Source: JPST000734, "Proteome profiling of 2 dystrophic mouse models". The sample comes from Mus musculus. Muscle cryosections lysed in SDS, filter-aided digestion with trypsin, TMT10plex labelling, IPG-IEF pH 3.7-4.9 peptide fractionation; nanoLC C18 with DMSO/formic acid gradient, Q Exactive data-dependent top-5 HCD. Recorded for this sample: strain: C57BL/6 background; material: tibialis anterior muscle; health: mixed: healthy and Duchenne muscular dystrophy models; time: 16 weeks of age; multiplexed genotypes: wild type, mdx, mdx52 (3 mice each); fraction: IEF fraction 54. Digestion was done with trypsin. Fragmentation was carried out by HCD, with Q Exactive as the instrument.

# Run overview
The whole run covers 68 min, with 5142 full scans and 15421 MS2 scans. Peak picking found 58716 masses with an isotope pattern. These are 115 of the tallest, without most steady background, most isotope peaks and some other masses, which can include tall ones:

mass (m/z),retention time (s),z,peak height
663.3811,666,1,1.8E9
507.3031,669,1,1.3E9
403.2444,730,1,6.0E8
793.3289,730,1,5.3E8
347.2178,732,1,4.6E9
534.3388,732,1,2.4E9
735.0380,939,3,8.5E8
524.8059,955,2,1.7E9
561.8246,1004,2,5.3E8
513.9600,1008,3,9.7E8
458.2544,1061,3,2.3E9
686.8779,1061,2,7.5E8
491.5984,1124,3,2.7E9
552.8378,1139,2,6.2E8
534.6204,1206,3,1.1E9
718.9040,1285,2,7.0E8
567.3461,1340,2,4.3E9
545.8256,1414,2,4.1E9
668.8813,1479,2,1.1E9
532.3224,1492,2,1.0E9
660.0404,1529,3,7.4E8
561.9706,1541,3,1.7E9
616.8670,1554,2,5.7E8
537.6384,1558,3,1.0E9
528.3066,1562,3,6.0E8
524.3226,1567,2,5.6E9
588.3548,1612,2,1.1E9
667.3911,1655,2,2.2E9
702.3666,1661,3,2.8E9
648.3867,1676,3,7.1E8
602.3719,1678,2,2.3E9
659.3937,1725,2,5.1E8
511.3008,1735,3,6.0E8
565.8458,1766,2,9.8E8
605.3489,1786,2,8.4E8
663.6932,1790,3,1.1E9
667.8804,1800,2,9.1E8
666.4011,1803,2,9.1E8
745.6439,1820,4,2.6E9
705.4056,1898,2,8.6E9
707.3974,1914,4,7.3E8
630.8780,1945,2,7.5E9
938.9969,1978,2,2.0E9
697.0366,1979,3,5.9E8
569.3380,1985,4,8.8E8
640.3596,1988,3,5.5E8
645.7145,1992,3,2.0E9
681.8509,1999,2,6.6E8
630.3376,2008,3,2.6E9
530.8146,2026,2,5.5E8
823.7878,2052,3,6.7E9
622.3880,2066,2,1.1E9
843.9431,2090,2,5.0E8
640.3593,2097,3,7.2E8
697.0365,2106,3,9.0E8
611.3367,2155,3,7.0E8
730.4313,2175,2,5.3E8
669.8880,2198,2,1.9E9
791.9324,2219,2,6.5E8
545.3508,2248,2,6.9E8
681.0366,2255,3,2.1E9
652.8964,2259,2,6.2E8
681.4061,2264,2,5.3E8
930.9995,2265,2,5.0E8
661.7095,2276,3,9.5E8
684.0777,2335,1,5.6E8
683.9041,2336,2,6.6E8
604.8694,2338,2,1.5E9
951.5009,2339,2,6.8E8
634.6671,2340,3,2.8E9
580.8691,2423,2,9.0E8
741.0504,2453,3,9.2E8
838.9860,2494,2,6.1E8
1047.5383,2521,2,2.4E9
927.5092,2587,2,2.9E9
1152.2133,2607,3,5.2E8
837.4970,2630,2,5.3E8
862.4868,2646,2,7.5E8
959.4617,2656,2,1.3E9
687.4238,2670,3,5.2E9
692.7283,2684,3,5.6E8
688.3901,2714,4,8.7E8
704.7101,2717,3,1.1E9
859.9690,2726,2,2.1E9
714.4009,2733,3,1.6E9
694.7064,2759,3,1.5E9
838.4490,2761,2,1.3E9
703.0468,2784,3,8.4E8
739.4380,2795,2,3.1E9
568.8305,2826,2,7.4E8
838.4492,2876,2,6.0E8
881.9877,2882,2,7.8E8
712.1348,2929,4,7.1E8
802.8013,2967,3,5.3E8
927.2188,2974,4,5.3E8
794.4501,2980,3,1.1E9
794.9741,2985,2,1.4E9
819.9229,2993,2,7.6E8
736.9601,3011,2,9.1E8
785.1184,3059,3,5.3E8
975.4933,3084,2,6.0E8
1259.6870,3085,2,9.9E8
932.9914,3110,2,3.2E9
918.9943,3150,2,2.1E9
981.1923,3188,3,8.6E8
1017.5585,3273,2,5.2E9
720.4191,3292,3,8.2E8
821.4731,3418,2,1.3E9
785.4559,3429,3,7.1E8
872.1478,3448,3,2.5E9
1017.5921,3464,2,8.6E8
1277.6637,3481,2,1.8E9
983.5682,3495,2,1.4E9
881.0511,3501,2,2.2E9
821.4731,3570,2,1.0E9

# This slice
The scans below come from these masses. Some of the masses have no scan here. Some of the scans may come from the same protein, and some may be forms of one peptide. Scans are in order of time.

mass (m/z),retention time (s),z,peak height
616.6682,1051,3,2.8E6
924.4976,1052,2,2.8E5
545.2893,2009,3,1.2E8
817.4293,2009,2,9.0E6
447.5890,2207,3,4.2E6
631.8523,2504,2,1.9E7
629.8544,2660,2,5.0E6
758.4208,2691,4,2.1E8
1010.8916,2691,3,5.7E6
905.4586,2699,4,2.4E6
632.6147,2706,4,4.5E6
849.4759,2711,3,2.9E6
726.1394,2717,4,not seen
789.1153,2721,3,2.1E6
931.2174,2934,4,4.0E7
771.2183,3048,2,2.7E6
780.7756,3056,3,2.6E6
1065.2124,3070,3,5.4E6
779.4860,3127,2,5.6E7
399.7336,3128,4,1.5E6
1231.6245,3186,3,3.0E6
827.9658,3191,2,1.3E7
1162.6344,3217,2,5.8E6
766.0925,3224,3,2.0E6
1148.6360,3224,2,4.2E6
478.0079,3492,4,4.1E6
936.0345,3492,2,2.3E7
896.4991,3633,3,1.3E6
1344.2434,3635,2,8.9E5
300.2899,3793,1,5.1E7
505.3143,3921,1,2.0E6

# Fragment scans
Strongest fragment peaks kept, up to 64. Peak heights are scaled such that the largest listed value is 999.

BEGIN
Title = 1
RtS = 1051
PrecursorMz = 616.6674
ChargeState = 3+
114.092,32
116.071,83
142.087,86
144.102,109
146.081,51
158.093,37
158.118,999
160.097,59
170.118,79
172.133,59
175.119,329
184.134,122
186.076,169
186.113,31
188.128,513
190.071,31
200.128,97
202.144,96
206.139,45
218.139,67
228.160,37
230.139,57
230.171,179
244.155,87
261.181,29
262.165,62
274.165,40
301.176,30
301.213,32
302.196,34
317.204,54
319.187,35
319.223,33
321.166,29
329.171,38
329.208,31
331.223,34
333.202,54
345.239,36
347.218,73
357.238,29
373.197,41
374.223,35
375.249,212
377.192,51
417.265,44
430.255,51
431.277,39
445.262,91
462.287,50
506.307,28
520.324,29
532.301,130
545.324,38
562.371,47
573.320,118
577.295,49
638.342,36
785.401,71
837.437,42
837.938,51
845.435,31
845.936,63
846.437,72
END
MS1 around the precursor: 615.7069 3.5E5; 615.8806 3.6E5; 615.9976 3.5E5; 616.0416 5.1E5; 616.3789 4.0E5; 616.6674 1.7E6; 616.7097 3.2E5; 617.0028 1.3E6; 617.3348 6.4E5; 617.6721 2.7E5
Peptide: (tmt)-SGAQPDK(tmt)ESTVDR
How sure: secure
From: E3 ubiquitin-protein ligase RBBP6 (Rbbp6, P97868)
Peaks accounted for: 175.119 [y1] | 230.171 [cleaved tag] | 532.301 [y7^2] | 573.320 [b4] | 445.262 [b3] | 785.401 [b6] | 317.204 [b1] | 837.938 [b12^2+i] | 577.295 [y5] | 417.265 [a3] | 837.437 [b12^2] | 545.324 [a4] | 158.093 [y1-17] | 638.342 [y9^2] | 374.223 [b2]

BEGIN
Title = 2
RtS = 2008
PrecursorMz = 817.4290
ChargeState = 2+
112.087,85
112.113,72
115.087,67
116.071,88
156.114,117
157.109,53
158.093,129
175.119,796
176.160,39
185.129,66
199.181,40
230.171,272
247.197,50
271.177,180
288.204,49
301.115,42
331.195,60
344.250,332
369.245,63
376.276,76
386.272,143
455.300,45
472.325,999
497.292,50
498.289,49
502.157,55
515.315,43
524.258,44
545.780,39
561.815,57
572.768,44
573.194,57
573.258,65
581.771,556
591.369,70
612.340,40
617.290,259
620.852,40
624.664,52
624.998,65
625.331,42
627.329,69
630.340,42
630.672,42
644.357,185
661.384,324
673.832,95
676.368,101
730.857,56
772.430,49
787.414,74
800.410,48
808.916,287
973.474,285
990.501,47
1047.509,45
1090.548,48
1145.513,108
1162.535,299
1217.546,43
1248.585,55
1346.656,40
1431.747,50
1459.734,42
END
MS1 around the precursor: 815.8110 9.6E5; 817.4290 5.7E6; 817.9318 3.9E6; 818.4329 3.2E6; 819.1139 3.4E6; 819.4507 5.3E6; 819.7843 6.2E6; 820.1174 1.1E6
Peptide: (tmt)-REEW(diox)ANDALLR
How sure: probable
From: Ecto-ADP-ribosyltransferase 3 (Art3, Q8R2G4)
Peaks accounted for: 472.325 [y4] | 175.119 [y1] | 581.771 [b7^2] | 1162.535 [b7] | 808.916 [precursor-17^2] | 973.474 [y8-17] | 230.171 [cleaved tag] | 617.290 [b8^2] | 644.357 [b3] | 271.177 [y2-17] | 386.272 [b1] | 158.093 [y1-17] | 1145.513 [b7-17] | 673.832 [b9^2] | 112.087 [immonium R-17] | 627.329 [b3-17] | 185.129 [int. AL] | 573.258 [b7-17^2] | 1248.585 [y10] | 157.109 [y1-18] | 1431.747 [a10] | 288.204 [y2] | 772.430 [y7] | 498.289 [b2-17] | 990.501 [y8] | 455.300 [y4-17] | 1047.509 [b6] | 572.768 [b7-18^2] | 524.258 [b6^2] | 515.315 [b2] | 1459.734 [b10] | 301.115 [int. AND] | 1346.656 [b9]

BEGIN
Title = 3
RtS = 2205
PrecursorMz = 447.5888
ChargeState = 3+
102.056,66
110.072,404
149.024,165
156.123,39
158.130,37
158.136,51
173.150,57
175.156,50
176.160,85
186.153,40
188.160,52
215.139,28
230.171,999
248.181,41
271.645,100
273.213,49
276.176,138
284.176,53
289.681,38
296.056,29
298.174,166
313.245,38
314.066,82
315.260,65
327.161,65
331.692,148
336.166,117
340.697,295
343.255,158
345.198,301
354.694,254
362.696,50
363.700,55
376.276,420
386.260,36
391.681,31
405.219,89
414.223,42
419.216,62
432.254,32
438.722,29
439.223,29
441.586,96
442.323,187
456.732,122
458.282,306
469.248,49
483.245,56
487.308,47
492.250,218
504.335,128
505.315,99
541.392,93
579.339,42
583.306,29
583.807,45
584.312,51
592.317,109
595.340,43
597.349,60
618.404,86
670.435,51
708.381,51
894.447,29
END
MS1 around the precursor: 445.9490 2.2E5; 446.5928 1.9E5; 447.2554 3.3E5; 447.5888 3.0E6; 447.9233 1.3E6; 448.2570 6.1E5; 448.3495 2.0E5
Peptide: (tmt)-IVVEEGAK(tmt) plus a calcium ion in place of two protons (+37.947 Da), site not determined
How sure: probable
From: Pyruvate dehydrogenase protein X component, mitochondrial (Pdhx, Q8BKZ9)
Peaks accounted for: 230.171 [cleaved tag] | 376.276 [y1] | 442.323 [b2] | 343.255 [b1] | 504.335 [y3] | 441.586 [precursor-18^3] | 541.392 [b3] | 102.056 [immonium E] | 315.260 [a1] | 708.381 [b4] | 487.308 [y3-17] | 391.681 [y5-18^2] | 894.447 [b6]

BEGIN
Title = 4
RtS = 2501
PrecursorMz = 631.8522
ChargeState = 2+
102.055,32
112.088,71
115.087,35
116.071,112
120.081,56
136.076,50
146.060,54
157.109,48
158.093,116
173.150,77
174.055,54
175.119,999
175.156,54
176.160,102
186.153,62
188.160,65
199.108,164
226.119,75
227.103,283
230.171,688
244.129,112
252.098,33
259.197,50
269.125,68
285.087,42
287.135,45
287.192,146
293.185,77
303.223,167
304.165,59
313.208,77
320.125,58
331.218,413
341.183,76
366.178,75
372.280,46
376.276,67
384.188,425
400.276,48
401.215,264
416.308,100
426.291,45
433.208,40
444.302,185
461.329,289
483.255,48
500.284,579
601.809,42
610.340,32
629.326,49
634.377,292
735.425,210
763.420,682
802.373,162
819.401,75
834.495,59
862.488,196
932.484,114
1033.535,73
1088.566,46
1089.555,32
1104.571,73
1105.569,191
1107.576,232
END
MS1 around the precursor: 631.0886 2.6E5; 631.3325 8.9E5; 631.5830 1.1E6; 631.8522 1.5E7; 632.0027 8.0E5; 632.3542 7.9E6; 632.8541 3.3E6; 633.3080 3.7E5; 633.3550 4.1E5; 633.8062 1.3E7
Peptide: (tmt)-TIW(kyn)EVPER
How sure: probable
From: Mitogen-activated protein kinase 14 (Mapk14, P47811)
Peaks accounted for: 175.119 [y1] | 230.171 [cleaved tag] | 763.420 [b4] | 500.284 [y4] | 384.188 [y3-17] | 331.218 [b1] | 634.377 [b3] | 227.103 [int. PE] | 401.215 [y3] | 735.425 [a4] | 862.488 [b5] | 444.302 [b2] | 303.223 [a1] | 199.108 [int. PE-28] | 802.373 [y6-17] | 158.093 [y1-17] | 932.484 [y7] | 416.308 [a2] | 819.401 [y6] | 112.088 [immonium R-17] | 834.495 [a5] | 304.165 [y2] | 320.125 [int. W(kyn)E] | 629.326 [y5] | 483.255 [y4-17] | 157.109 [y1-18] | 426.291 [b2-18] | 287.135 [y2-17] | 433.208 [int. IW(kyn)E] | 102.055 [immonium E]

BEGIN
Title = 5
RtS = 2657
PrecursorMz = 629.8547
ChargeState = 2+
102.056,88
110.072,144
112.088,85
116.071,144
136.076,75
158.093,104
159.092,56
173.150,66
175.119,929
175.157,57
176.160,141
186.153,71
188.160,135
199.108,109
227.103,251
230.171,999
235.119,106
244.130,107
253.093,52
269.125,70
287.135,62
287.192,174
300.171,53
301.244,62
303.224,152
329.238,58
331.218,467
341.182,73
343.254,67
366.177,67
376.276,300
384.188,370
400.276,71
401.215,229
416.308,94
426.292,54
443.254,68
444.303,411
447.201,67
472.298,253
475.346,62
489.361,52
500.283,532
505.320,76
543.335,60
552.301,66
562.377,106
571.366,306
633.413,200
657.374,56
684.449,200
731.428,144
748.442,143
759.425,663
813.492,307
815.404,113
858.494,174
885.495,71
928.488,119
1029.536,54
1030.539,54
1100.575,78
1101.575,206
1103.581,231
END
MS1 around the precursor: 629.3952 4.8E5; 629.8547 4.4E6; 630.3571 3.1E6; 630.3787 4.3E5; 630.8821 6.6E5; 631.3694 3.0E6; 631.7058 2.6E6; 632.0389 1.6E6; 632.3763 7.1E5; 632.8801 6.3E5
Against scan 4, this peptide measures about 4.00 Da lighter. The peaks in common include scan 4's b1, b2, y1, y3 and y4. Shifted by that mass: that scan's b4 to 759.425, b5 to 858.494, y6 to 815.404, y7 to 928.488.
Peptide: (tmt)-TIWEVPER
How sure: probable
From: Mitogen-activated protein kinase 14 (Mapk14, P47811)
Peaks accounted for: 230.171 [cleaved tag] | 175.119 [y1] | 759.425 [b4] | 500.283 [y4] | 331.218 [b1] | 444.303 [b2] | 384.188 [y3-17] | 227.103 [int. PE] | 401.215 [y3] | 858.494 [b5] | 303.224 [a1] | 731.428 [a4] | 928.488 [y7] | 815.404 [y6] | 199.108 [int. PE-28] | 158.093 [y1-17] | 416.308 [a2] | 102.056 [immonium E] | 112.088 [immonium R-17] | 287.135 [y2-17] | 159.092 [immonium W] | 426.292 [b2-18] | 300.171 [int. IW]

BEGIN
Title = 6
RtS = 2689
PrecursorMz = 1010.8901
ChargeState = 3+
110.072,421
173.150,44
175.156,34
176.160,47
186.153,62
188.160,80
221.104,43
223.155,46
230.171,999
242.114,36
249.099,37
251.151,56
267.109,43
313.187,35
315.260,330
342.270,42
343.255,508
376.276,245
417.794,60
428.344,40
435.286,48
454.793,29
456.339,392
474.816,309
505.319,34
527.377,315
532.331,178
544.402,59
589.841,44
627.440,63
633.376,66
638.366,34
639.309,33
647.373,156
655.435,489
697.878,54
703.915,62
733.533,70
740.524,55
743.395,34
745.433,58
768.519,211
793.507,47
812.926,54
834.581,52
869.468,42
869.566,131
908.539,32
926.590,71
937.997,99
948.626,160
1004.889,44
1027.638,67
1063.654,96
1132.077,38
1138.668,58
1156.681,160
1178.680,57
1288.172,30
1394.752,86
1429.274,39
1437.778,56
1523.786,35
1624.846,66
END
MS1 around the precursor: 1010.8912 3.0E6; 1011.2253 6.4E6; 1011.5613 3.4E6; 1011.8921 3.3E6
Peptide: (tmt)-ILAQITGTEHLTESEN(deam)DNTK(tmt)K(tmt)
How sure: secure
From: PDZ and LIM domain protein 5 (Pdlim5, Q8CI51)
Peaks accounted for: 230.171 [cleaved tag] | 343.255 [b1] | 655.435 [b4] | 110.072 [immonium H] | 456.339 [b2] | 315.260 [a1] | 527.377 [b3] | 474.816 [y4^2] | 376.276 [y1] | 768.519 [b5] | 532.331 [y5^2] | 1156.681 [b9] | 948.626 [y4] | 647.373 [b10^2] | 869.566 [b6] | 937.997 [y12^2] | 1063.654 [y5] | 1394.752 [y8] | 926.590 [b7] | 733.533 [y2] | 1027.638 [b8] | 1624.846 [y10] | 627.440 [a4] | 703.915 [b11^2] | 417.794 [y3^2] | 1138.668 [b9-18] | 745.433 [b12-18^2] | 1178.680 [y6] | 251.151 [int. HL] | 740.524 [a5] | 697.878 [y8^2] | 812.926 [y10^2] | 834.581 [y3] | 223.155 [int. HL-28] | 1004.889 [precursor-18^3] | 589.841 [y6^2] | 267.109 [int. EH] | 869.468 [y11^2] | 428.344 [a2] | 1132.077 [y16^2] | 249.099 [int. EH-18] | 313.187 [int. LAQ] | 1523.786 [y9] | 638.366 [b10-18^2] | 1288.172 [y19^2]

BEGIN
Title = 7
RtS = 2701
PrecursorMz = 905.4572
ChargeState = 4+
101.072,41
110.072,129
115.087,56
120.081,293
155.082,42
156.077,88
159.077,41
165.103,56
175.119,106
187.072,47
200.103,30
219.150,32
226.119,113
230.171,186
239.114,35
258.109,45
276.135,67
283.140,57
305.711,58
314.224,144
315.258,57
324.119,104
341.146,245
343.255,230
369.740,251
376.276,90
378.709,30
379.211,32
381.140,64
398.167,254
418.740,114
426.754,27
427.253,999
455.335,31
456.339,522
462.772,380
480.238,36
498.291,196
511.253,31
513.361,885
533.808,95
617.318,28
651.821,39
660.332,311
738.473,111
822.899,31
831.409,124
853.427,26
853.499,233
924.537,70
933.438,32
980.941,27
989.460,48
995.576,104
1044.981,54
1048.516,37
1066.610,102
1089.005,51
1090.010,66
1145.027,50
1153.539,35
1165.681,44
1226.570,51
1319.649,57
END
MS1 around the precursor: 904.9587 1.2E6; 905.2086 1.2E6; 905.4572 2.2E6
Peptide: unknown

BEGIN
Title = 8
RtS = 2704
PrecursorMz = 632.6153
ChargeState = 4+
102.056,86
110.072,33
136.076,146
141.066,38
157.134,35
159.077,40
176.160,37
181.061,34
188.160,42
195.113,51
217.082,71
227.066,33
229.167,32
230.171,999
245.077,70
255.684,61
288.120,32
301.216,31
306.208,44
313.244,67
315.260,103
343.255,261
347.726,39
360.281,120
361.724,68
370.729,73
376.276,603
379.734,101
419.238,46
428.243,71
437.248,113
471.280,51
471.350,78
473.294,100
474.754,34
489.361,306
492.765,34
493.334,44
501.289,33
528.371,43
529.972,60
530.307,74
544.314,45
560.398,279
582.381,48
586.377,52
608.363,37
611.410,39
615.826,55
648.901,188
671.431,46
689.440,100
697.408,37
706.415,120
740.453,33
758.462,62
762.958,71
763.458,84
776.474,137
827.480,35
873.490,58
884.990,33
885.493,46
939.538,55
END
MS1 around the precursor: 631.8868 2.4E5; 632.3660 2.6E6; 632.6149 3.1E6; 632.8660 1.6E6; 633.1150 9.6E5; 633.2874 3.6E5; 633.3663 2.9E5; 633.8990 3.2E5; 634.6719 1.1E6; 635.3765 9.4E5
Peptide: none found

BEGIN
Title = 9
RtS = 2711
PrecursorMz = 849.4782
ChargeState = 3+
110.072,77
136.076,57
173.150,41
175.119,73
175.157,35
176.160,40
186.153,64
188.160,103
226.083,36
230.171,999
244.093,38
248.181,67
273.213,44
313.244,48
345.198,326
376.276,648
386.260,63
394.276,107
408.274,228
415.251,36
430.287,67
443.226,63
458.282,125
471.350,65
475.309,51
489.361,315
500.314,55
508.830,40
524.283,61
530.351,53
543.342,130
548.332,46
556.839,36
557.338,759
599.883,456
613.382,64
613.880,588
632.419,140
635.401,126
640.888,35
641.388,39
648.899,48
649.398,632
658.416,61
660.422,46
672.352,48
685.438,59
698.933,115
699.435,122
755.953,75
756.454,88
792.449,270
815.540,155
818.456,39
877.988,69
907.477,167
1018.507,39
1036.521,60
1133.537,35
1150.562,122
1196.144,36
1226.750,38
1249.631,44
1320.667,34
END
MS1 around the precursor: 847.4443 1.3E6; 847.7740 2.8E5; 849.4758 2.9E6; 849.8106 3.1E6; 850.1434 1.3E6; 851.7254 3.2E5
Peptide: (tmt)-DLK(tmt)PSNLAVNEDC(cam)E(me)LK(tmt)
How sure: probable
From: Mitogen-activated protein kinase 14 (Mapk14, P47811)
Peaks accounted for: 230.171 [cleaved tag] | 557.338 [b6^2] | 376.276 [y1] | 649.398 [b8^2] | 613.880 [b7^2] | 345.198 [b1] | 489.361 [y2] | 792.449 [y4] | 408.274 [b3^2] | 907.477 [y5] | 815.540 [b3] | 632.419 [y3] | 458.282 [b2] | 699.435 [b9^2+i] | 1150.562 [y7] | 698.933 [b9^2] | 756.454 [b10^2+i] | 755.953 [b10^2] | 877.988 [b12^2] | 430.287 [a2] | 471.350 [y2-18] | 1036.521 [y6] | 500.314 [b5^2] | 548.332 [b6-18^2] | 1249.631 [y8] | 641.388 [b8-17^2+i] | 1018.507 [y6-18] | 1226.750 [b7] | 244.093 [int. NE] | 226.083 [int. NE-18] | 640.888 [b8-17^2] | 1133.537 [y7-17] | 1320.667 [y9]

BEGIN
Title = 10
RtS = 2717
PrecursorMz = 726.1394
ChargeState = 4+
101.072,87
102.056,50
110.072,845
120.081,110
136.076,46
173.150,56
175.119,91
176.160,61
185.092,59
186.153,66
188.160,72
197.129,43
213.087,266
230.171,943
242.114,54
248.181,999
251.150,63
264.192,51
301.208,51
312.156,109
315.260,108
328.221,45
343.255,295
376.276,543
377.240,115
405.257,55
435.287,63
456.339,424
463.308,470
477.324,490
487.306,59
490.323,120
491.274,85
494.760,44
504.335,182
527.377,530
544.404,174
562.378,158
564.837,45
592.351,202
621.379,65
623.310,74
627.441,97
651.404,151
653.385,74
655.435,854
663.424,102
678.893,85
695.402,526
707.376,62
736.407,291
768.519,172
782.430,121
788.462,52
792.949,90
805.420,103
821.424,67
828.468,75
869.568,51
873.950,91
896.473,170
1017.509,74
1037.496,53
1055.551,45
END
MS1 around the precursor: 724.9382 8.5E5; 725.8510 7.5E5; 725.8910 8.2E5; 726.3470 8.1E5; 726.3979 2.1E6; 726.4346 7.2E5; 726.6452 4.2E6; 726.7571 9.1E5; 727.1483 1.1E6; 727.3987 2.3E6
Peptide: (tmt)-ILAQITGTEHLTESENDNTK(succ)K(tmt) via the M+1 peak
How sure: uncertain
From: PDZ and LIM domain protein 5 (Pdlim5, Q8CI51), if the peptide is right
Peaks accounted for: 230.171 [cleaved tag] | 655.435 [b4] | 110.072 [immonium H] | 376.276 [y1] | 527.377 [b3] | 695.402 [b11-17^2] | 456.339 [b2] | 343.255 [b1] | 768.519 [b5] | 315.260 [a1] | 627.441 [a4] | 101.072 [immonium Q] | 869.568 [b6] | 102.056 [immonium E]

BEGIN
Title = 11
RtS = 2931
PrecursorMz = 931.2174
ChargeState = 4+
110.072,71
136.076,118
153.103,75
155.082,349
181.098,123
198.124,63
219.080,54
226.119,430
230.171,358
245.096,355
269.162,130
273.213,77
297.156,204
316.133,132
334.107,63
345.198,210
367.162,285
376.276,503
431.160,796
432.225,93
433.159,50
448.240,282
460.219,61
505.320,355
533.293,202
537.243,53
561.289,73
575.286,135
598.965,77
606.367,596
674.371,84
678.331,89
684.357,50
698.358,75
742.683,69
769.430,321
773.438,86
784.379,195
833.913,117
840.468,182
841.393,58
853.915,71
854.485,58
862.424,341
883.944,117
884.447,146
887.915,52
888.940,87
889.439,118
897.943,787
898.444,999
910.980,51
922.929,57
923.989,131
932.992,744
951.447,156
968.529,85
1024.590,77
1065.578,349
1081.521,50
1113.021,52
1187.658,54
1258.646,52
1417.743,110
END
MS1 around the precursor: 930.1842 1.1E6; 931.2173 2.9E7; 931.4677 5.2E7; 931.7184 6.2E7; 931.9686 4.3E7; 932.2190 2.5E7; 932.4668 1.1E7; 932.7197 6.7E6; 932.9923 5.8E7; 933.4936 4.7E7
Peptide: (tmt)-DC(cam)FIVYQGH(ox)HGDVGAPM(ox)ADVILPGAAYTEK(tmt)
How sure: outside chance
Other candidates: (tmt)-DC(cam)FIVYQGHH(ox)GDVGAPM(ox)ADVILPGAAYTEK(tmt) [outside chance]
These differ only in where the modification sits.
From: NADH-ubiquinone oxidoreductase 75 kDa subunit, mitochondrial (Ndufs1, Q91VD9), if the peptide is right
Peaks accounted for, assuming the first: 431.160 [int. PM(ox)AD] | 606.367 [y3] | 376.276 [y1] | 226.119 [int. GAP] | 230.171 [cleaved tag] | 505.320 [y2] | 1065.578 [y8] | 769.430 [y4] | 345.198 [b1] | 297.156 [int. PGAA] | 533.293 [y8^2] | 840.468 [y5] | 951.447 [b15^2] | 316.133 [int. APM(ox)] | 136.076 [immonium Y] | 968.529 [y7] | 110.072 [immonium H] | 334.107 [int. M(ox)AD] | 460.219 [int. PGAAY] | 910.980 [y15^2]

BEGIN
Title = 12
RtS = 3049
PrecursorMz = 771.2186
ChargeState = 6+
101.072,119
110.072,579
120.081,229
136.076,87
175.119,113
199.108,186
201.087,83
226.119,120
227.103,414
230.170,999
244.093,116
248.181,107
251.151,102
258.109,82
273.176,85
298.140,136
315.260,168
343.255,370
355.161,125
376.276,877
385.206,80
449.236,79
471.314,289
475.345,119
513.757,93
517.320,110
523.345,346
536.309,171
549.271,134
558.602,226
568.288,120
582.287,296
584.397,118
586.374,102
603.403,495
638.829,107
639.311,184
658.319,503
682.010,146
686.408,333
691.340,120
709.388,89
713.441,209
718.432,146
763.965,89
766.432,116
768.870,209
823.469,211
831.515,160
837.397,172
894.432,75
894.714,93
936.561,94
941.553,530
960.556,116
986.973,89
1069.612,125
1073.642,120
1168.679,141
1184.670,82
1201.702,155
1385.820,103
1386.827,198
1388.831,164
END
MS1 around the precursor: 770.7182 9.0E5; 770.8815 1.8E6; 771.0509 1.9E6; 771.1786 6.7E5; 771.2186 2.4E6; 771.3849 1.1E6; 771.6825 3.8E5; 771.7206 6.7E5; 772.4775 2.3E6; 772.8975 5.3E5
Peptide: (tmt)-STVHDQEHIMEHLEGVIDQPEAEM(ox)SPQELQLHYFK(tmt) via the M+3 peak
How sure: probable
Other candidates: (tmt)-STVHDQEHIMEHLEGVIDQP(ox)EAEMSPQELQLHYFK(tmt) via the M+3 peak [outside chance]
These differ only in where the modification sits.
From: Multiple coagulation factor deficiency protein 2 homolog (Mcfd2, Q8K5B2)
Peaks accounted for, assuming the first: 230.170 [cleaved tag] | 376.276 [y1] | 110.072 [immonium H] | 658.319 [b15^3] | 227.103 [int. PE] | 523.345 [y2] | 686.408 [y3] | 582.287 [b8^2] | 120.081 [immonium F] | 558.602 [b12^3] | 823.469 [y4] | 768.870 [b11^2] | 199.108 [int. PE-28] | 639.311 [b14^3] | 837.397 [b12^2] | 298.140 [int. PEA] | 355.161 [int. QPE] | 226.119 [int. QP] | 691.340 [b16^3] | 101.072 [immonium Q] | 244.093 [int. DQ] | 766.432 [y10^2] | 517.320 [b3] | 638.829 [b9^2] | 251.151 [int. HI] | 936.561 [y5] | 513.757 [b7^2] | 986.973 [b15^2] | 709.388 [y9-17^2] | 136.076 [immonium Y] | 201.087 [int. EA] | 258.109 [int. QE] | 385.206 [b5^2] | 449.236 [b6^2]

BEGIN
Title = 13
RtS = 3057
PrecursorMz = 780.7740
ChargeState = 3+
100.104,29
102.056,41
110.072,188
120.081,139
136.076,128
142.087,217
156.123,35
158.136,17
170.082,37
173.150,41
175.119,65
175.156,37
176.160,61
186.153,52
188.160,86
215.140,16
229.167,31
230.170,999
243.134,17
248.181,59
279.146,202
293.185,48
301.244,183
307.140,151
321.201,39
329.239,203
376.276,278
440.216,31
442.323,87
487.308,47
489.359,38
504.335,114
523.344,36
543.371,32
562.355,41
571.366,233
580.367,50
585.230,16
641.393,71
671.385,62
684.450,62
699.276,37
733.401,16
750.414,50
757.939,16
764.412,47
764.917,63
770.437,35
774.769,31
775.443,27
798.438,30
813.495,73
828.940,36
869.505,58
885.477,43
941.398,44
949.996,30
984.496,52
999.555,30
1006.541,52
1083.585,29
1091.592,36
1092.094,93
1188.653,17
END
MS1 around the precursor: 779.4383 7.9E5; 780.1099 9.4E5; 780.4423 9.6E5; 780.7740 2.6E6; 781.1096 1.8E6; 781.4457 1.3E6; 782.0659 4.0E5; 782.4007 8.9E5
Peptide: (tmt)-VLELEGEK(tmt)GEW(diox)GFK(tmt)
How sure: probable
From: COP9 signalosome complex subunit 2 (Cops2, P61202)
Peaks accounted for: 230.170 [cleaved tag] | 376.276 [y1] | 571.366 [b3] | 329.239 [b1] | 301.244 [a1] | 120.081 [immonium F] | 442.323 [b2] | 813.495 [b5] | 764.917 [y9^2+i] | 684.450 [b4] | 671.385 [y7^2] | 984.496 [y6] | 1006.541 [y13^2] | 580.367 [y3] | 764.412 [y9^2] | 885.477 [y11^2] | 562.355 [y3-18] | 102.056 [immonium E] | 523.344 [y2] | 828.940 [y10^2] | 543.371 [a3] | 774.769 [precursor-18^3] | 798.438 [y4] | 949.996 [y12^2] | 999.555 [b7]

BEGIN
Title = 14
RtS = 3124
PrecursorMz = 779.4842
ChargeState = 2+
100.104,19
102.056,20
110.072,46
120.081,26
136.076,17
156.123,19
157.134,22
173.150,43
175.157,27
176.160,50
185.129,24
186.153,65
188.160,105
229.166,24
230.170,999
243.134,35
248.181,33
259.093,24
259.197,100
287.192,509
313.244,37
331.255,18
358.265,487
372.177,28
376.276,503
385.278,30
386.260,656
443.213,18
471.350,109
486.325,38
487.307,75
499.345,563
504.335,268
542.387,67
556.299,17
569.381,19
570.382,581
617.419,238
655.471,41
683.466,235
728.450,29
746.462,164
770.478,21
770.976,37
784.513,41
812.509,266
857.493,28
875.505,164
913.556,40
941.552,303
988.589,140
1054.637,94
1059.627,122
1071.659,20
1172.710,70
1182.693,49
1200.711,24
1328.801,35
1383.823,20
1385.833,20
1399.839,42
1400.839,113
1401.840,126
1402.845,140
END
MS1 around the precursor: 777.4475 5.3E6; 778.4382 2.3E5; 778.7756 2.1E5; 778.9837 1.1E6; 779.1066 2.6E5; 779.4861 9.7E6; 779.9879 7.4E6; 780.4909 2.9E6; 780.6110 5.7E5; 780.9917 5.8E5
Peptide: (tmt)-GVLALEELQK(tmt)
How sure: secure
From: Chloride channel protein 1 (Clcn1, Q64347)
Peaks accounted for: 230.170 [cleaved tag] | 386.260 [b2] | 570.382 [b4] | 499.345 [b3] | 287.192 [b1] | 376.276 [y1] | 358.265 [a2] | 941.552 [b7] | 504.335 [y2] | 812.509 [b6] | 617.419 [y3] | 683.466 [b5] | 746.462 [y4] | 875.505 [y5] | 988.589 [y6] | 1059.627 [y7] | 471.350 [a3] | 259.197 [a1] | 1054.637 [b8] | 487.307 [y2-17] | 1172.710 [y8] | 542.387 [a4] | 1182.693 [b9] | 655.471 [a5] | 784.513 [a6] | 913.556 [a7] | 486.325 [y2-18] | 770.976 [precursor-17^2] | 243.134 [int. LE] | 728.450 [y4-18] | 857.493 [y5-18] | 372.177 [int. LEE] | 259.093 [int. EE] | 185.129 [int. LA] | 157.134 [int. LA-28] | 770.478 [precursor-18^2] | 102.056 [immonium E] | 443.213 [int. ALEE]

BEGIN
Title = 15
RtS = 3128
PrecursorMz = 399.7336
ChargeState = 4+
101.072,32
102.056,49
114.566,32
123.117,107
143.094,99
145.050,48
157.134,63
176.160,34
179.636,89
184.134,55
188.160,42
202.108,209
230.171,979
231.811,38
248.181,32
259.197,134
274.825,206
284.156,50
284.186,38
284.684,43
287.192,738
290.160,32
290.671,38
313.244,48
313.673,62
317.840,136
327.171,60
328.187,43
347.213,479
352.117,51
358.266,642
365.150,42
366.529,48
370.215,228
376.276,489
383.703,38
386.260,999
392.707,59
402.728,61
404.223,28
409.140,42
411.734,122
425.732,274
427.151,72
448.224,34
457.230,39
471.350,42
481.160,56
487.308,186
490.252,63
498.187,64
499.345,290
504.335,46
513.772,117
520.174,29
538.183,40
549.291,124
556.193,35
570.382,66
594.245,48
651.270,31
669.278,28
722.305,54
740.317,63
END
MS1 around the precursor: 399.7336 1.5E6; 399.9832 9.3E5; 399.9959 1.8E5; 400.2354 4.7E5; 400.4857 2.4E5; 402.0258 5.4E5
Relative to scan 14, the neutral mass is about 37.95 Da heavier. Recurring here: that scan's b1, b2, b3, b4, y1 and y2.
Peptide: (tmt)-GVLALEELQK(tmt) with a calcium ion in place of two protons (+37.947 Da); the site is not settled
How sure: probable
From: Chloride channel protein 1 (Clcn1, Q64347)
Peaks accounted for: 386.260 [b2] | 230.171 [cleaved tag] | 287.192 [b1] | 358.266 [a2] | 376.276 [y1] | 499.345 [b3] | 487.308 [y2-17] | 259.197 [a1] | 549.291 [y7^2] | 513.772 [y6^2] | 570.382 [b4] | 392.707 [y4^2] | 481.160 [int. ALEE(ca)] | 102.056 [immonium E] | 504.335 [y2] | 328.187 [y9^4] | 471.350 [a3] | 409.140 [int. E(ca)LQ] | 538.183 [int. EE(ca)LQ] | 457.230 [y5^2] | 383.703 [y4-18^2] | 448.224 [y5-18^2] | 101.072 [immonium Q]

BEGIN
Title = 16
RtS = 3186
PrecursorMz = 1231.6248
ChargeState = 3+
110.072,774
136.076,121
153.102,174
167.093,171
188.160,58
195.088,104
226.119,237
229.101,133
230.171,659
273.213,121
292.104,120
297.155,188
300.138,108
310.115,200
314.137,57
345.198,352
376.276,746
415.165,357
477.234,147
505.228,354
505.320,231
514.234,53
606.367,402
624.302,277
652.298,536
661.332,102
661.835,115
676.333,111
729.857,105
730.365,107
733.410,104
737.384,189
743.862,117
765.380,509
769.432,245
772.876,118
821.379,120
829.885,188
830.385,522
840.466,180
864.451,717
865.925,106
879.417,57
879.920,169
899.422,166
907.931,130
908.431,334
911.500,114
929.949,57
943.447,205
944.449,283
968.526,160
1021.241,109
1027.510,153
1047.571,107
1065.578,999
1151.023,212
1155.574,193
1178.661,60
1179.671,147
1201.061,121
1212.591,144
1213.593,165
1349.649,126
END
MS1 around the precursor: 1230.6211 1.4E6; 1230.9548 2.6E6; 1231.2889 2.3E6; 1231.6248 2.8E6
Peptide: (tmt)-DC(cam)FIVYQGHHGDVGAPMADVILPGAAYTEK(tmt) via the M+3 peak
How sure: secure
From: NADH-ubiquinone oxidoreductase 75 kDa subunit, mitochondrial (Ndufs1, Q91VD9)
Peaks accounted for: 1065.578 [y8] | 110.072 [immonium H] | 376.276 [y1] | 864.451 [b5] | 230.171 [cleaved tag] | 652.298 [b3] | 830.385 [b12^2+i] | 765.380 [b4] | 606.367 [y3] | 415.165 [int. PMAD] | 505.228 [b2] | 345.198 [b1] | 908.431 [b14^2+i] | 624.302 [a3] | 769.432 [y4] | 226.119 [int. GAP] | 505.320 [y2] | 943.447 [b15^2] | 310.115 [int. HGD] | 1155.574 [b7] | 737.384 [a4] | 297.155 [int. PGAA] | 829.885 [b12^2] | 840.466 [y5] | 167.093 [int. GH-28] | 879.920 [b13^2+i] | 899.422 [b14-17^2] | 1213.593 [b8+i] | 968.526 [y7] | 1027.510 [b6] | 477.234 [a2] | 1179.671 [y9+i] | 1212.591 [b8] | 229.101 [int. PM] | 907.931 [b14^2] | 1349.649 [b9] | 136.076 [immonium Y] | 743.862 [b10^2] | 911.500 [y6] | 300.138 [int. APM] | 1047.571 [y8-18] | 195.088 [int. GH] | 1178.661 [y9] | 879.417 [b13^2] | 514.234 [int. PMADV]

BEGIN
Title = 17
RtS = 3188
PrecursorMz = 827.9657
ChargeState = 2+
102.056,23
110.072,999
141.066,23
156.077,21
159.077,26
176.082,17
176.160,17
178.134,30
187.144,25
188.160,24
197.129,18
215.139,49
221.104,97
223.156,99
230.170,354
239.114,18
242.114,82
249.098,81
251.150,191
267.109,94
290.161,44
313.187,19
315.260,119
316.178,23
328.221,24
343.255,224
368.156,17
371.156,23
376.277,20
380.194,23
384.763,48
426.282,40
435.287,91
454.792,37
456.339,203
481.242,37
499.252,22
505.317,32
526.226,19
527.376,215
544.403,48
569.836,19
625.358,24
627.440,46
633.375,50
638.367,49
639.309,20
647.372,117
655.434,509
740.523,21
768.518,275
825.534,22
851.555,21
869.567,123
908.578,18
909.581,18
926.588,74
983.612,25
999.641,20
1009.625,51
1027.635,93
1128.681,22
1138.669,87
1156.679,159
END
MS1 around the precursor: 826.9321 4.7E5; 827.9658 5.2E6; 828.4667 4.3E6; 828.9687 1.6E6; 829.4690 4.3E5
Against scan 6, the neutral mass is about 1375.73 Da lighter. Recurring here: scan 6's b3, b4, b5, b6, b7, b8, b9 and b10^2.
Peptide: (tmt)-ILAQITGTEHLTE
How sure: secure
From: PDZ and LIM domain protein 5 (Pdlim5, Q8CI51)
Peaks accounted for: 110.072 [immonium H] | 655.434 [b4] | 230.170 [cleaved tag] | 768.518 [b5] | 343.255 [b1] | 527.376 [b3] | 456.339 [b2] | 251.150 [int. HL] | 1156.679 [b9] | 869.567 [b6] | 315.260 [a1] | 647.372 [b10^2] | 223.156 [int. HL-28] | 267.109 [int. EH] | 1027.635 [b8] | 1138.669 [b9-18] | 249.098 [int. EH-18] | 926.588 [b7] | 1009.625 [b8-18] | 638.367 [b10-18^2] | 215.139 [int. IT] | 627.440 [a4] | 481.242 [y4-18] | 159.077 [int. TG] | 187.144 [int. IT-28] | 102.056 [immonium E] | 141.066 [int. TG-18] | 380.194 [int. EHL] | 499.252 [y4] | 1128.681 [a9] | 740.523 [a5] | 851.555 [b6-18] | 999.641 [a8] | 313.187 [int. LAQ] | 909.581 [b7-18+i] | 197.129 [int. IT-18] | 908.578 [b7-18] | 239.114 [int. EH-28] | 368.156 [int. TEH]

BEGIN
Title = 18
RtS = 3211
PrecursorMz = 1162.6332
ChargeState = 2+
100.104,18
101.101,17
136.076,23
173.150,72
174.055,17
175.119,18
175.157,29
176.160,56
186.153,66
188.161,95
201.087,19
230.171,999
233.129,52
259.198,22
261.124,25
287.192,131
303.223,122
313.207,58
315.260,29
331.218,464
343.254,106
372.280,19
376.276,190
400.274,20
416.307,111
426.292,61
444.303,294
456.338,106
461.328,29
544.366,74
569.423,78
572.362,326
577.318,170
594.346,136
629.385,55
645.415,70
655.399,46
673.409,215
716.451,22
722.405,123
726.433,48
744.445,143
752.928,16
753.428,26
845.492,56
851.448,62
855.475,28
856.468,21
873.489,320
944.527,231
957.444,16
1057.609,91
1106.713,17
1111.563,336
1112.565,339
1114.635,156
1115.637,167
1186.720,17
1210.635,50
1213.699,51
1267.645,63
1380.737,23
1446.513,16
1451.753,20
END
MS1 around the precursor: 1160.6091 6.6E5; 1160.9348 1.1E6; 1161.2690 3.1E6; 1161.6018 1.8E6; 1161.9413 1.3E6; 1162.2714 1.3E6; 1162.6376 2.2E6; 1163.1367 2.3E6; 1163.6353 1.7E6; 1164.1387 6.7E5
Peptide: (tmt)-TIQTAEALGVPYEQW(diox)K(tmt)
How sure: probable
From: 6-phosphofructo-2-kinase/fructose-2,6-bisphosphatase 1 (Pfkfb1, P70266)
Peaks accounted for: 230.171 [cleaved tag] | 331.218 [b1] | 1112.565 [y6+i] | 1111.563 [y6] | 572.362 [b3] | 873.489 [b6] | 444.303 [b2] | 944.527 [b7] | 673.409 [b4] | 376.276 [y1] | 577.318 [y2-17] | 1115.637 [b9+i] | 1114.635 [b9] | 744.445 [b5] | 594.346 [y2] | 722.405 [y3] | 303.223 [a1] | 416.307 [a2] | 1057.609 [b8] | 544.366 [a3] | 645.415 [a4] | 1267.645 [y8] | 851.448 [y4] | 426.292 [b2-18] | 845.492 [a6] | 233.129 [int. PY-28] | 1213.699 [b10] | 1210.635 [y7] | 726.433 [b5-18] | 655.399 [b4-18] | 855.475 [b6-18] | 261.124 [int. PY] | 1380.737 [y9] | 136.076 [immonium Y] | 716.451 [a5] | 856.468 [b6-17] | 201.087 [int. AE]

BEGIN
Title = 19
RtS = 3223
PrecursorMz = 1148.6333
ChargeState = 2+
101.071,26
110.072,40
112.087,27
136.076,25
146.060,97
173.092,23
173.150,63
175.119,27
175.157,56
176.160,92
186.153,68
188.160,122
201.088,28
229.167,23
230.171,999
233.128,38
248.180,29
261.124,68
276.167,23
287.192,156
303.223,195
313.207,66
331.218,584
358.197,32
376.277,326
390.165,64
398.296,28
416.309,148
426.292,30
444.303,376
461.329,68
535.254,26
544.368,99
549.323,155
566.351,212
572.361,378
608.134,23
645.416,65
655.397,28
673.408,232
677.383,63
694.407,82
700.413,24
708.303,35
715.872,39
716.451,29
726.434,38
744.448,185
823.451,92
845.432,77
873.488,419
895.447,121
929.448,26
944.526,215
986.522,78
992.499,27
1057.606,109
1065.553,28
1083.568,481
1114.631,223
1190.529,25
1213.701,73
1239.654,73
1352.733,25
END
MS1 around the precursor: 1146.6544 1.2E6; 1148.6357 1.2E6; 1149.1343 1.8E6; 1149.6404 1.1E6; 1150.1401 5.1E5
Against scan 18, this peptide measures about 28.00 Da lighter. Shared peaks include that scan's b4, b5, b6, b7, b8, b9, b10 and y1. Shifted by that mass: that scan's y2 to 566.351, y3 to 694.407, y4 to 823.451, y6 to 1083.568, y8 to 1239.654.
Peptide: (tmt)-TIQTAEALGVPYEQW(kyn)K(tmt)
How sure: probable
From: 6-phosphofructo-2-kinase/fructose-2,6-bisphosphatase 1 (Pfkfb1, P70266)
Peaks accounted for: 230.171 [cleaved tag] | 331.218 [b1] | 1083.568 [y6] | 873.488 [b6] | 572.361 [b3] | 444.303 [b2] | 376.277 [y1] | 673.408 [b4] | 1114.631 [b9] | 944.526 [b7] | 566.351 [y2] | 303.223 [a1] | 744.448 [b5] | 549.323 [y2-17] | 416.309 [a2] | 1057.606 [b8] | 544.368 [a3] | 823.451 [y4] | 694.407 [y3] | 986.522 [y5] | 1213.701 [b10] | 1239.654 [y8] | 261.124 [int. PY] | 645.416 [a4] | 390.165 [int. PYE] | 677.383 [y3-17] | 233.128 [int. PY-28] | 726.434 [b5-18] | 708.303 [int. PYEQW(kyn)] | 426.292 [b2-18] | 716.451 [a5] | 201.088 [int. AE] | 1065.553 [y6-18] | 655.397 [b4-18] | 101.071 [immonium Q] | 1352.733 [y9] | 136.076 [immonium Y] | 173.092 [int. TA]

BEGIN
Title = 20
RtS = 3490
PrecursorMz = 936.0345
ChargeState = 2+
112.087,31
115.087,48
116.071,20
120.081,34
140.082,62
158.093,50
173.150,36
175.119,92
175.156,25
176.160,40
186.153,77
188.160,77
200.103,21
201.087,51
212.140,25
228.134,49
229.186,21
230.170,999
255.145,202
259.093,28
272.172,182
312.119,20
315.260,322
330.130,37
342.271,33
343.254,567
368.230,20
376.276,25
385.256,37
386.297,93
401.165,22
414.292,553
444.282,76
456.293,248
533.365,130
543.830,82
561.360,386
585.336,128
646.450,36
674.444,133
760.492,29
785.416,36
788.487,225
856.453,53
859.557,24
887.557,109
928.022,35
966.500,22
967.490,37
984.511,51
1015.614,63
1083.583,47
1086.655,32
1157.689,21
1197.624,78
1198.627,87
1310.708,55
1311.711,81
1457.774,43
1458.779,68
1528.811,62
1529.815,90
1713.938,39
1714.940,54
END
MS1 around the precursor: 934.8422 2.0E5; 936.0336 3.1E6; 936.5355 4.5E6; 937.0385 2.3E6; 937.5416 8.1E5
Peptide: (tmt)-LAFLNVQAAEEALPR
How sure: secure
From: Glycerol-3-phosphate dehydrogenase, mitochondrial (Gpd2, Q64521)
Peaks accounted for: 230.170 [cleaved tag] | 343.254 [b1] | 414.292 [b2] | 561.360 [b3] | 315.260 [a1] | 456.293 [y4] | 788.487 [b5] | 255.145 [y2-17] | 272.172 [y2] | 674.444 [b4] | 533.365 [a3] | 585.336 [y5] | 887.557 [b6] | 386.297 [a2] | 175.119 [y1] | 1529.815 [y14+i] | 1198.627 [y11+i] | 1311.711 [y12+i] | 1197.624 [y11] | 1458.779 [y13+i] | 1015.614 [b7] | 1528.811 [y14] | 1310.708 [y12] | 856.453 [y8] | 984.511 [y9] | 201.087 [int. AE] | 158.093 [y1-17] | 228.134 [int. LN] | 1083.583 [y10] | 1457.774 [y13] | 385.256 [y3] | 330.130 [int. AEE] | 967.490 [y9-17] | 646.450 [a4] | 785.416 [y7] | 120.081 [immonium F] | 1086.655 [b8] | 112.087 [immonium R-17] | 760.492 [a5] | 259.093 [int. EE] | 859.557 [a6] | 401.165 [int. AAEE] | 966.500 [y9-18] | 200.103 [int. QA] | 1157.689 [b9] | 368.230 [y3-17] | 312.119 [int. AEE-18]

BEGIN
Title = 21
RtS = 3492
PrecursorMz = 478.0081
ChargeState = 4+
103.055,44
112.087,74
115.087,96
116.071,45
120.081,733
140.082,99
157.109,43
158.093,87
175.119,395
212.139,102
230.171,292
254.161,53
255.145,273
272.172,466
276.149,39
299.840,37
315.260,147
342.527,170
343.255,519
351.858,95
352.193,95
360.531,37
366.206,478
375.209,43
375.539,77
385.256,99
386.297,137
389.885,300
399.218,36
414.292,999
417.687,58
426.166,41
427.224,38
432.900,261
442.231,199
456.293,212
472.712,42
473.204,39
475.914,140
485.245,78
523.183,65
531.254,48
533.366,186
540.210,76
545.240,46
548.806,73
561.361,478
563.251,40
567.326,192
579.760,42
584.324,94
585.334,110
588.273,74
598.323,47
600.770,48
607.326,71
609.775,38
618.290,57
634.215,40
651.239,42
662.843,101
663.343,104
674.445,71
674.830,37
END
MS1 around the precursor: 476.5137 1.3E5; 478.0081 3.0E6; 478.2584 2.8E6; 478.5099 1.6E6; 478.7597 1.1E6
Compared with scan 20, the neutral mass is about 37.95 Da heavier. Shared peaks include that scan's b2, b3, b4, y1, y2, y3, y4 and y5.
Peptide: (tmt)-LAFLNVQAAEEALPR with a calcium ion in place of two protons (+37.947 Da); the site is not settled
How sure: probable
From: Glycerol-3-phosphate dehydrogenase, mitochondrial (Gpd2, Q64521)
Peaks accounted for: 414.292 [b2] | 120.081 [immonium F] | 343.255 [b1] | 561.361 [b3] | 272.172 [y2] | 175.119 [y1] | 230.171 [cleaved tag] | 255.145 [y2-17] | 456.293 [y4] | 567.326 [y5-18] | 533.366 [a3] | 315.260 [a1] | 386.297 [a2] | 585.334 [y5] | 385.256 [y3] | 158.093 [y1-17] | 112.087 [immonium R-17] | 674.445 [b4] | 618.290 [y11^2] | 254.161 [y2-18] | 157.109 [y1-18] | 609.775 [y11-17^2] | 674.830 [y12^2]

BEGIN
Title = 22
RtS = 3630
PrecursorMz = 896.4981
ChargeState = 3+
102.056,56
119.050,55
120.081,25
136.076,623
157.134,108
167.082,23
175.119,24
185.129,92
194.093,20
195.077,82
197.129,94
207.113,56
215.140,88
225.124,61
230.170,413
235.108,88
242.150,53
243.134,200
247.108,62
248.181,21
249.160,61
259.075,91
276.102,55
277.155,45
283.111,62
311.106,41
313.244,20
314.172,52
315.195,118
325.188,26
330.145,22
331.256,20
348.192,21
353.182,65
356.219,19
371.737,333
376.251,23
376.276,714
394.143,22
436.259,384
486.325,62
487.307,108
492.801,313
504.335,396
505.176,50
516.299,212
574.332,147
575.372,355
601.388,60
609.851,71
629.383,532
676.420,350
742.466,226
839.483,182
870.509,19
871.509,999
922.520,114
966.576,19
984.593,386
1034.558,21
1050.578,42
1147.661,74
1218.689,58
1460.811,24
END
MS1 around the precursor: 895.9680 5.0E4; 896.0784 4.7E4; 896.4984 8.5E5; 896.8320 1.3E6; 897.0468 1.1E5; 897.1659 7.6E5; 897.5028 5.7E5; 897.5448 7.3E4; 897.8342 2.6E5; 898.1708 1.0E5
Peptide: (tmt)-GTQLLEIYALEIQM(ox)YTAQK(tmt)
How sure: secure
From: COP9 signalosome complex subunit 2 (Cops2, P61202)
Peaks accounted for: 871.509 [b6] | 376.276 [y1] | 136.076 [immonium Y] | 629.383 [b4] | 230.170 [cleaved tag] | 504.335 [y2] | 984.593 [b7] | 575.372 [y3] | 676.420 [y4] | 742.466 [b5] | 516.299 [b3] | 243.134 [int. LE] | 839.483 [y5] | 922.520 [y6-64] | 157.134 [int. AL-28] | 487.307 [y2-17] | 185.129 [int. AL] | 235.108 [int. YA] | 215.140 [int. LE-28] | 1147.661 [b8] | 486.325 [y2-18] | 283.111 [int. M(ox)Y-28] | 225.124 [int. LE-18] | 249.160 [int. IY-28] | 601.388 [a4] | 1218.689 [b9] | 102.056 [immonium E] | 207.113 [int. YA-28] | 276.102 [int. QM(ox)] | 242.150 [int. QL] | 314.172 [int. ALE] | 277.155 [int. IY] | 1050.578 [y7-64] | 311.106 [int. M(ox)Y] | 1460.811 [b11] | 348.192 [int. IYA] | 356.219 [int. LLE] | 966.576 [b7-18]

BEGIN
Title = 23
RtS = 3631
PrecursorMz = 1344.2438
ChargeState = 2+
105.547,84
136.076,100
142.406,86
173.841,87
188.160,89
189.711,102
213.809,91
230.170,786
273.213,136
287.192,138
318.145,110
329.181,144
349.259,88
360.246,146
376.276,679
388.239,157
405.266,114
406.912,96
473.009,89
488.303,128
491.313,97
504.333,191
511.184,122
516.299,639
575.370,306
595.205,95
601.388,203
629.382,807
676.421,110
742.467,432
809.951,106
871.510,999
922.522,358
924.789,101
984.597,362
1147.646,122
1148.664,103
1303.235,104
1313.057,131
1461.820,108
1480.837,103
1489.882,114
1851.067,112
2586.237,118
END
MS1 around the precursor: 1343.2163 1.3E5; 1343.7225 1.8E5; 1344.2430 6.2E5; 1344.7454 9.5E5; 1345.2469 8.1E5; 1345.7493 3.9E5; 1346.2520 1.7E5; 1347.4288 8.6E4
The same neutral mass as scan 22, in a different charge state and at about the same time. The peaks in common include that scan's b5, b6, b7, b8, y1, y2, y3 and y4.
Peptide: (tmt)-GTQLLEIYALEIQM(ox)YTAQK(tmt)
How sure: secure
From: COP9 signalosome complex subunit 2 (Cops2, P61202)
Peaks accounted for: 871.510 [b6] | 629.382 [b4] | 230.170 [cleaved tag] | 376.276 [y1] | 516.299 [b3] | 742.467 [b5] | 984.597 [b7] | 922.522 [y6-64] | 575.370 [y3] | 601.388 [a4] | 504.333 [y2] | 388.239 [b2] | 360.246 [a2] | 287.192 [b1] | 488.303 [a3] | 1147.646 [b8] | 676.421 [y4] | 136.076 [immonium Y]

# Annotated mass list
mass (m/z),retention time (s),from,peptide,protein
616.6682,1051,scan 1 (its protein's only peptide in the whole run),(tmt)-SGAQPDK(tmt)ESTVDR,Rbbp6 (rests on one peptide)
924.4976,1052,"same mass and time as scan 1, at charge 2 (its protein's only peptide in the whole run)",(tmt)-SGAQPDK(tmt)ESTVDR,Rbbp6 (rests on one peptide)
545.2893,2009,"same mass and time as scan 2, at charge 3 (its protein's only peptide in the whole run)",(tmt)-REEW(diox)ANDALLR,Art3 (rests on one peptide)
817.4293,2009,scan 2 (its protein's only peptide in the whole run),(tmt)-REEW(diox)ANDALLR,Art3 (rests on one peptide)
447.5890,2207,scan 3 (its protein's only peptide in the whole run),"(tmt)-IVVEEGAK(tmt) plus a calcium ion in place of two protons (+37.947 Da), site not determined",Pdhx (rests on one peptide)
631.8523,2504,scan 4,(tmt)-TIW(kyn)EVPER,Mapk14
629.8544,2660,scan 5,(tmt)-TIWEVPER,Mapk14
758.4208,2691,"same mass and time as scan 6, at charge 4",(tmt)-ILAQITGTEHLTESEN(deam)DNTK(tmt)K(tmt),Pdlim5
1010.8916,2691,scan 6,(tmt)-ILAQITGTEHLTESEN(deam)DNTK(tmt)K(tmt),Pdlim5
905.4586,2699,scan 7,unassigned,-
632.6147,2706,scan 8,unassigned,-
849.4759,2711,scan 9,(tmt)-DLK(tmt)PSNLAVNEDC(cam)E(me)LK(tmt),Mapk14
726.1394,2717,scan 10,(tmt)-ILAQITGTEHLTESENDNTK(succ)K(tmt) via the M+1 peak (only a guess),"Pdlim5, if the peptide is right"
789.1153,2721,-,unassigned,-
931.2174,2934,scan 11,(tmt)-DC(cam)FIVYQGH(ox)HGDVGAPM(ox)ADVILPGAAYTEK(tmt) (only a guess),"Ndufs1, if the peptide is right"
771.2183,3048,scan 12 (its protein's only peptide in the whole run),(tmt)-STVHDQEHIMEHLEGVIDQPEAEM(ox)SPQELQLHYFK(tmt) via the M+3 peak (site uncertain),Mcfd2 (rests on one peptide)
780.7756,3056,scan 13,(tmt)-VLELEGEK(tmt)GEW(diox)GFK(tmt),Cops2
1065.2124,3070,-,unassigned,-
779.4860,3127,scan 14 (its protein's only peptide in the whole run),(tmt)-GVLALEELQK(tmt),Clcn1 (rests on one peptide)
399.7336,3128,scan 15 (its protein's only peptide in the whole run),"(tmt)-GVLALEELQK(tmt), carrying a calcium ion in place of two protons (+37.947 Da) at an undetermined site",Clcn1 (rests on one peptide)
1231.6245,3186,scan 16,(tmt)-DC(cam)FIVYQGHHGDVGAPMADVILPGAAYTEK(tmt) via the M+3 peak,Ndufs1
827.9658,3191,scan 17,(tmt)-ILAQITGTEHLTE,Pdlim5
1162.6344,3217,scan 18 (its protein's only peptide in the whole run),(tmt)-TIQTAEALGVPYEQW(diox)K(tmt),Pfkfb1 (rests on one peptide)
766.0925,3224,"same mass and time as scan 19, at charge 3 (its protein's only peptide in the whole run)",(tmt)-TIQTAEALGVPYEQW(kyn)K(tmt),Pfkfb1 (rests on one peptide)
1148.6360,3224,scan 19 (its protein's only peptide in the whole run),(tmt)-TIQTAEALGVPYEQW(kyn)K(tmt),Pfkfb1 (rests on one peptide)
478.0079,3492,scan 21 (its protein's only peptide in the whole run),"(tmt)-LAFLNVQAAEEALPR, carrying a calcium ion in place of two protons (+37.947 Da) at an undetermined site",Gpd2 (rests on one peptide)
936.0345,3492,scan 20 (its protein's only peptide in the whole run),(tmt)-LAFLNVQAAEEALPR,Gpd2 (rests on one peptide)
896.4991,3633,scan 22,(tmt)-GTQLLEIYALEIQM(ox)YTAQK(tmt),Cops2
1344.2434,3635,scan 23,(tmt)-GTQLLEIYALEIQM(ox)YTAQK(tmt),Cops2
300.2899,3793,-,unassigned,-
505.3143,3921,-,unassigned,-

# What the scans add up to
- Scans 4, 5 and 9: 2 peptides of Mitogen-activated protein kinase 14 (Mapk14, P47811). These scans cover residues 16-23 and 150-165 of its 360 residues.
- Scans 6 and 17: 2 peptides of PDZ and LIM domain protein 5 (Pdlim5, Q8CI51). These scans cover residues 285-305 of its 591 residues. Scan 10 may belong here too.
- Scans 13, 22 and 23: 2 peptides of COP9 signalosome complex subunit 2 (Cops2, P61202). These scans cover residues 57-70 and 191-209 of its 443 residues.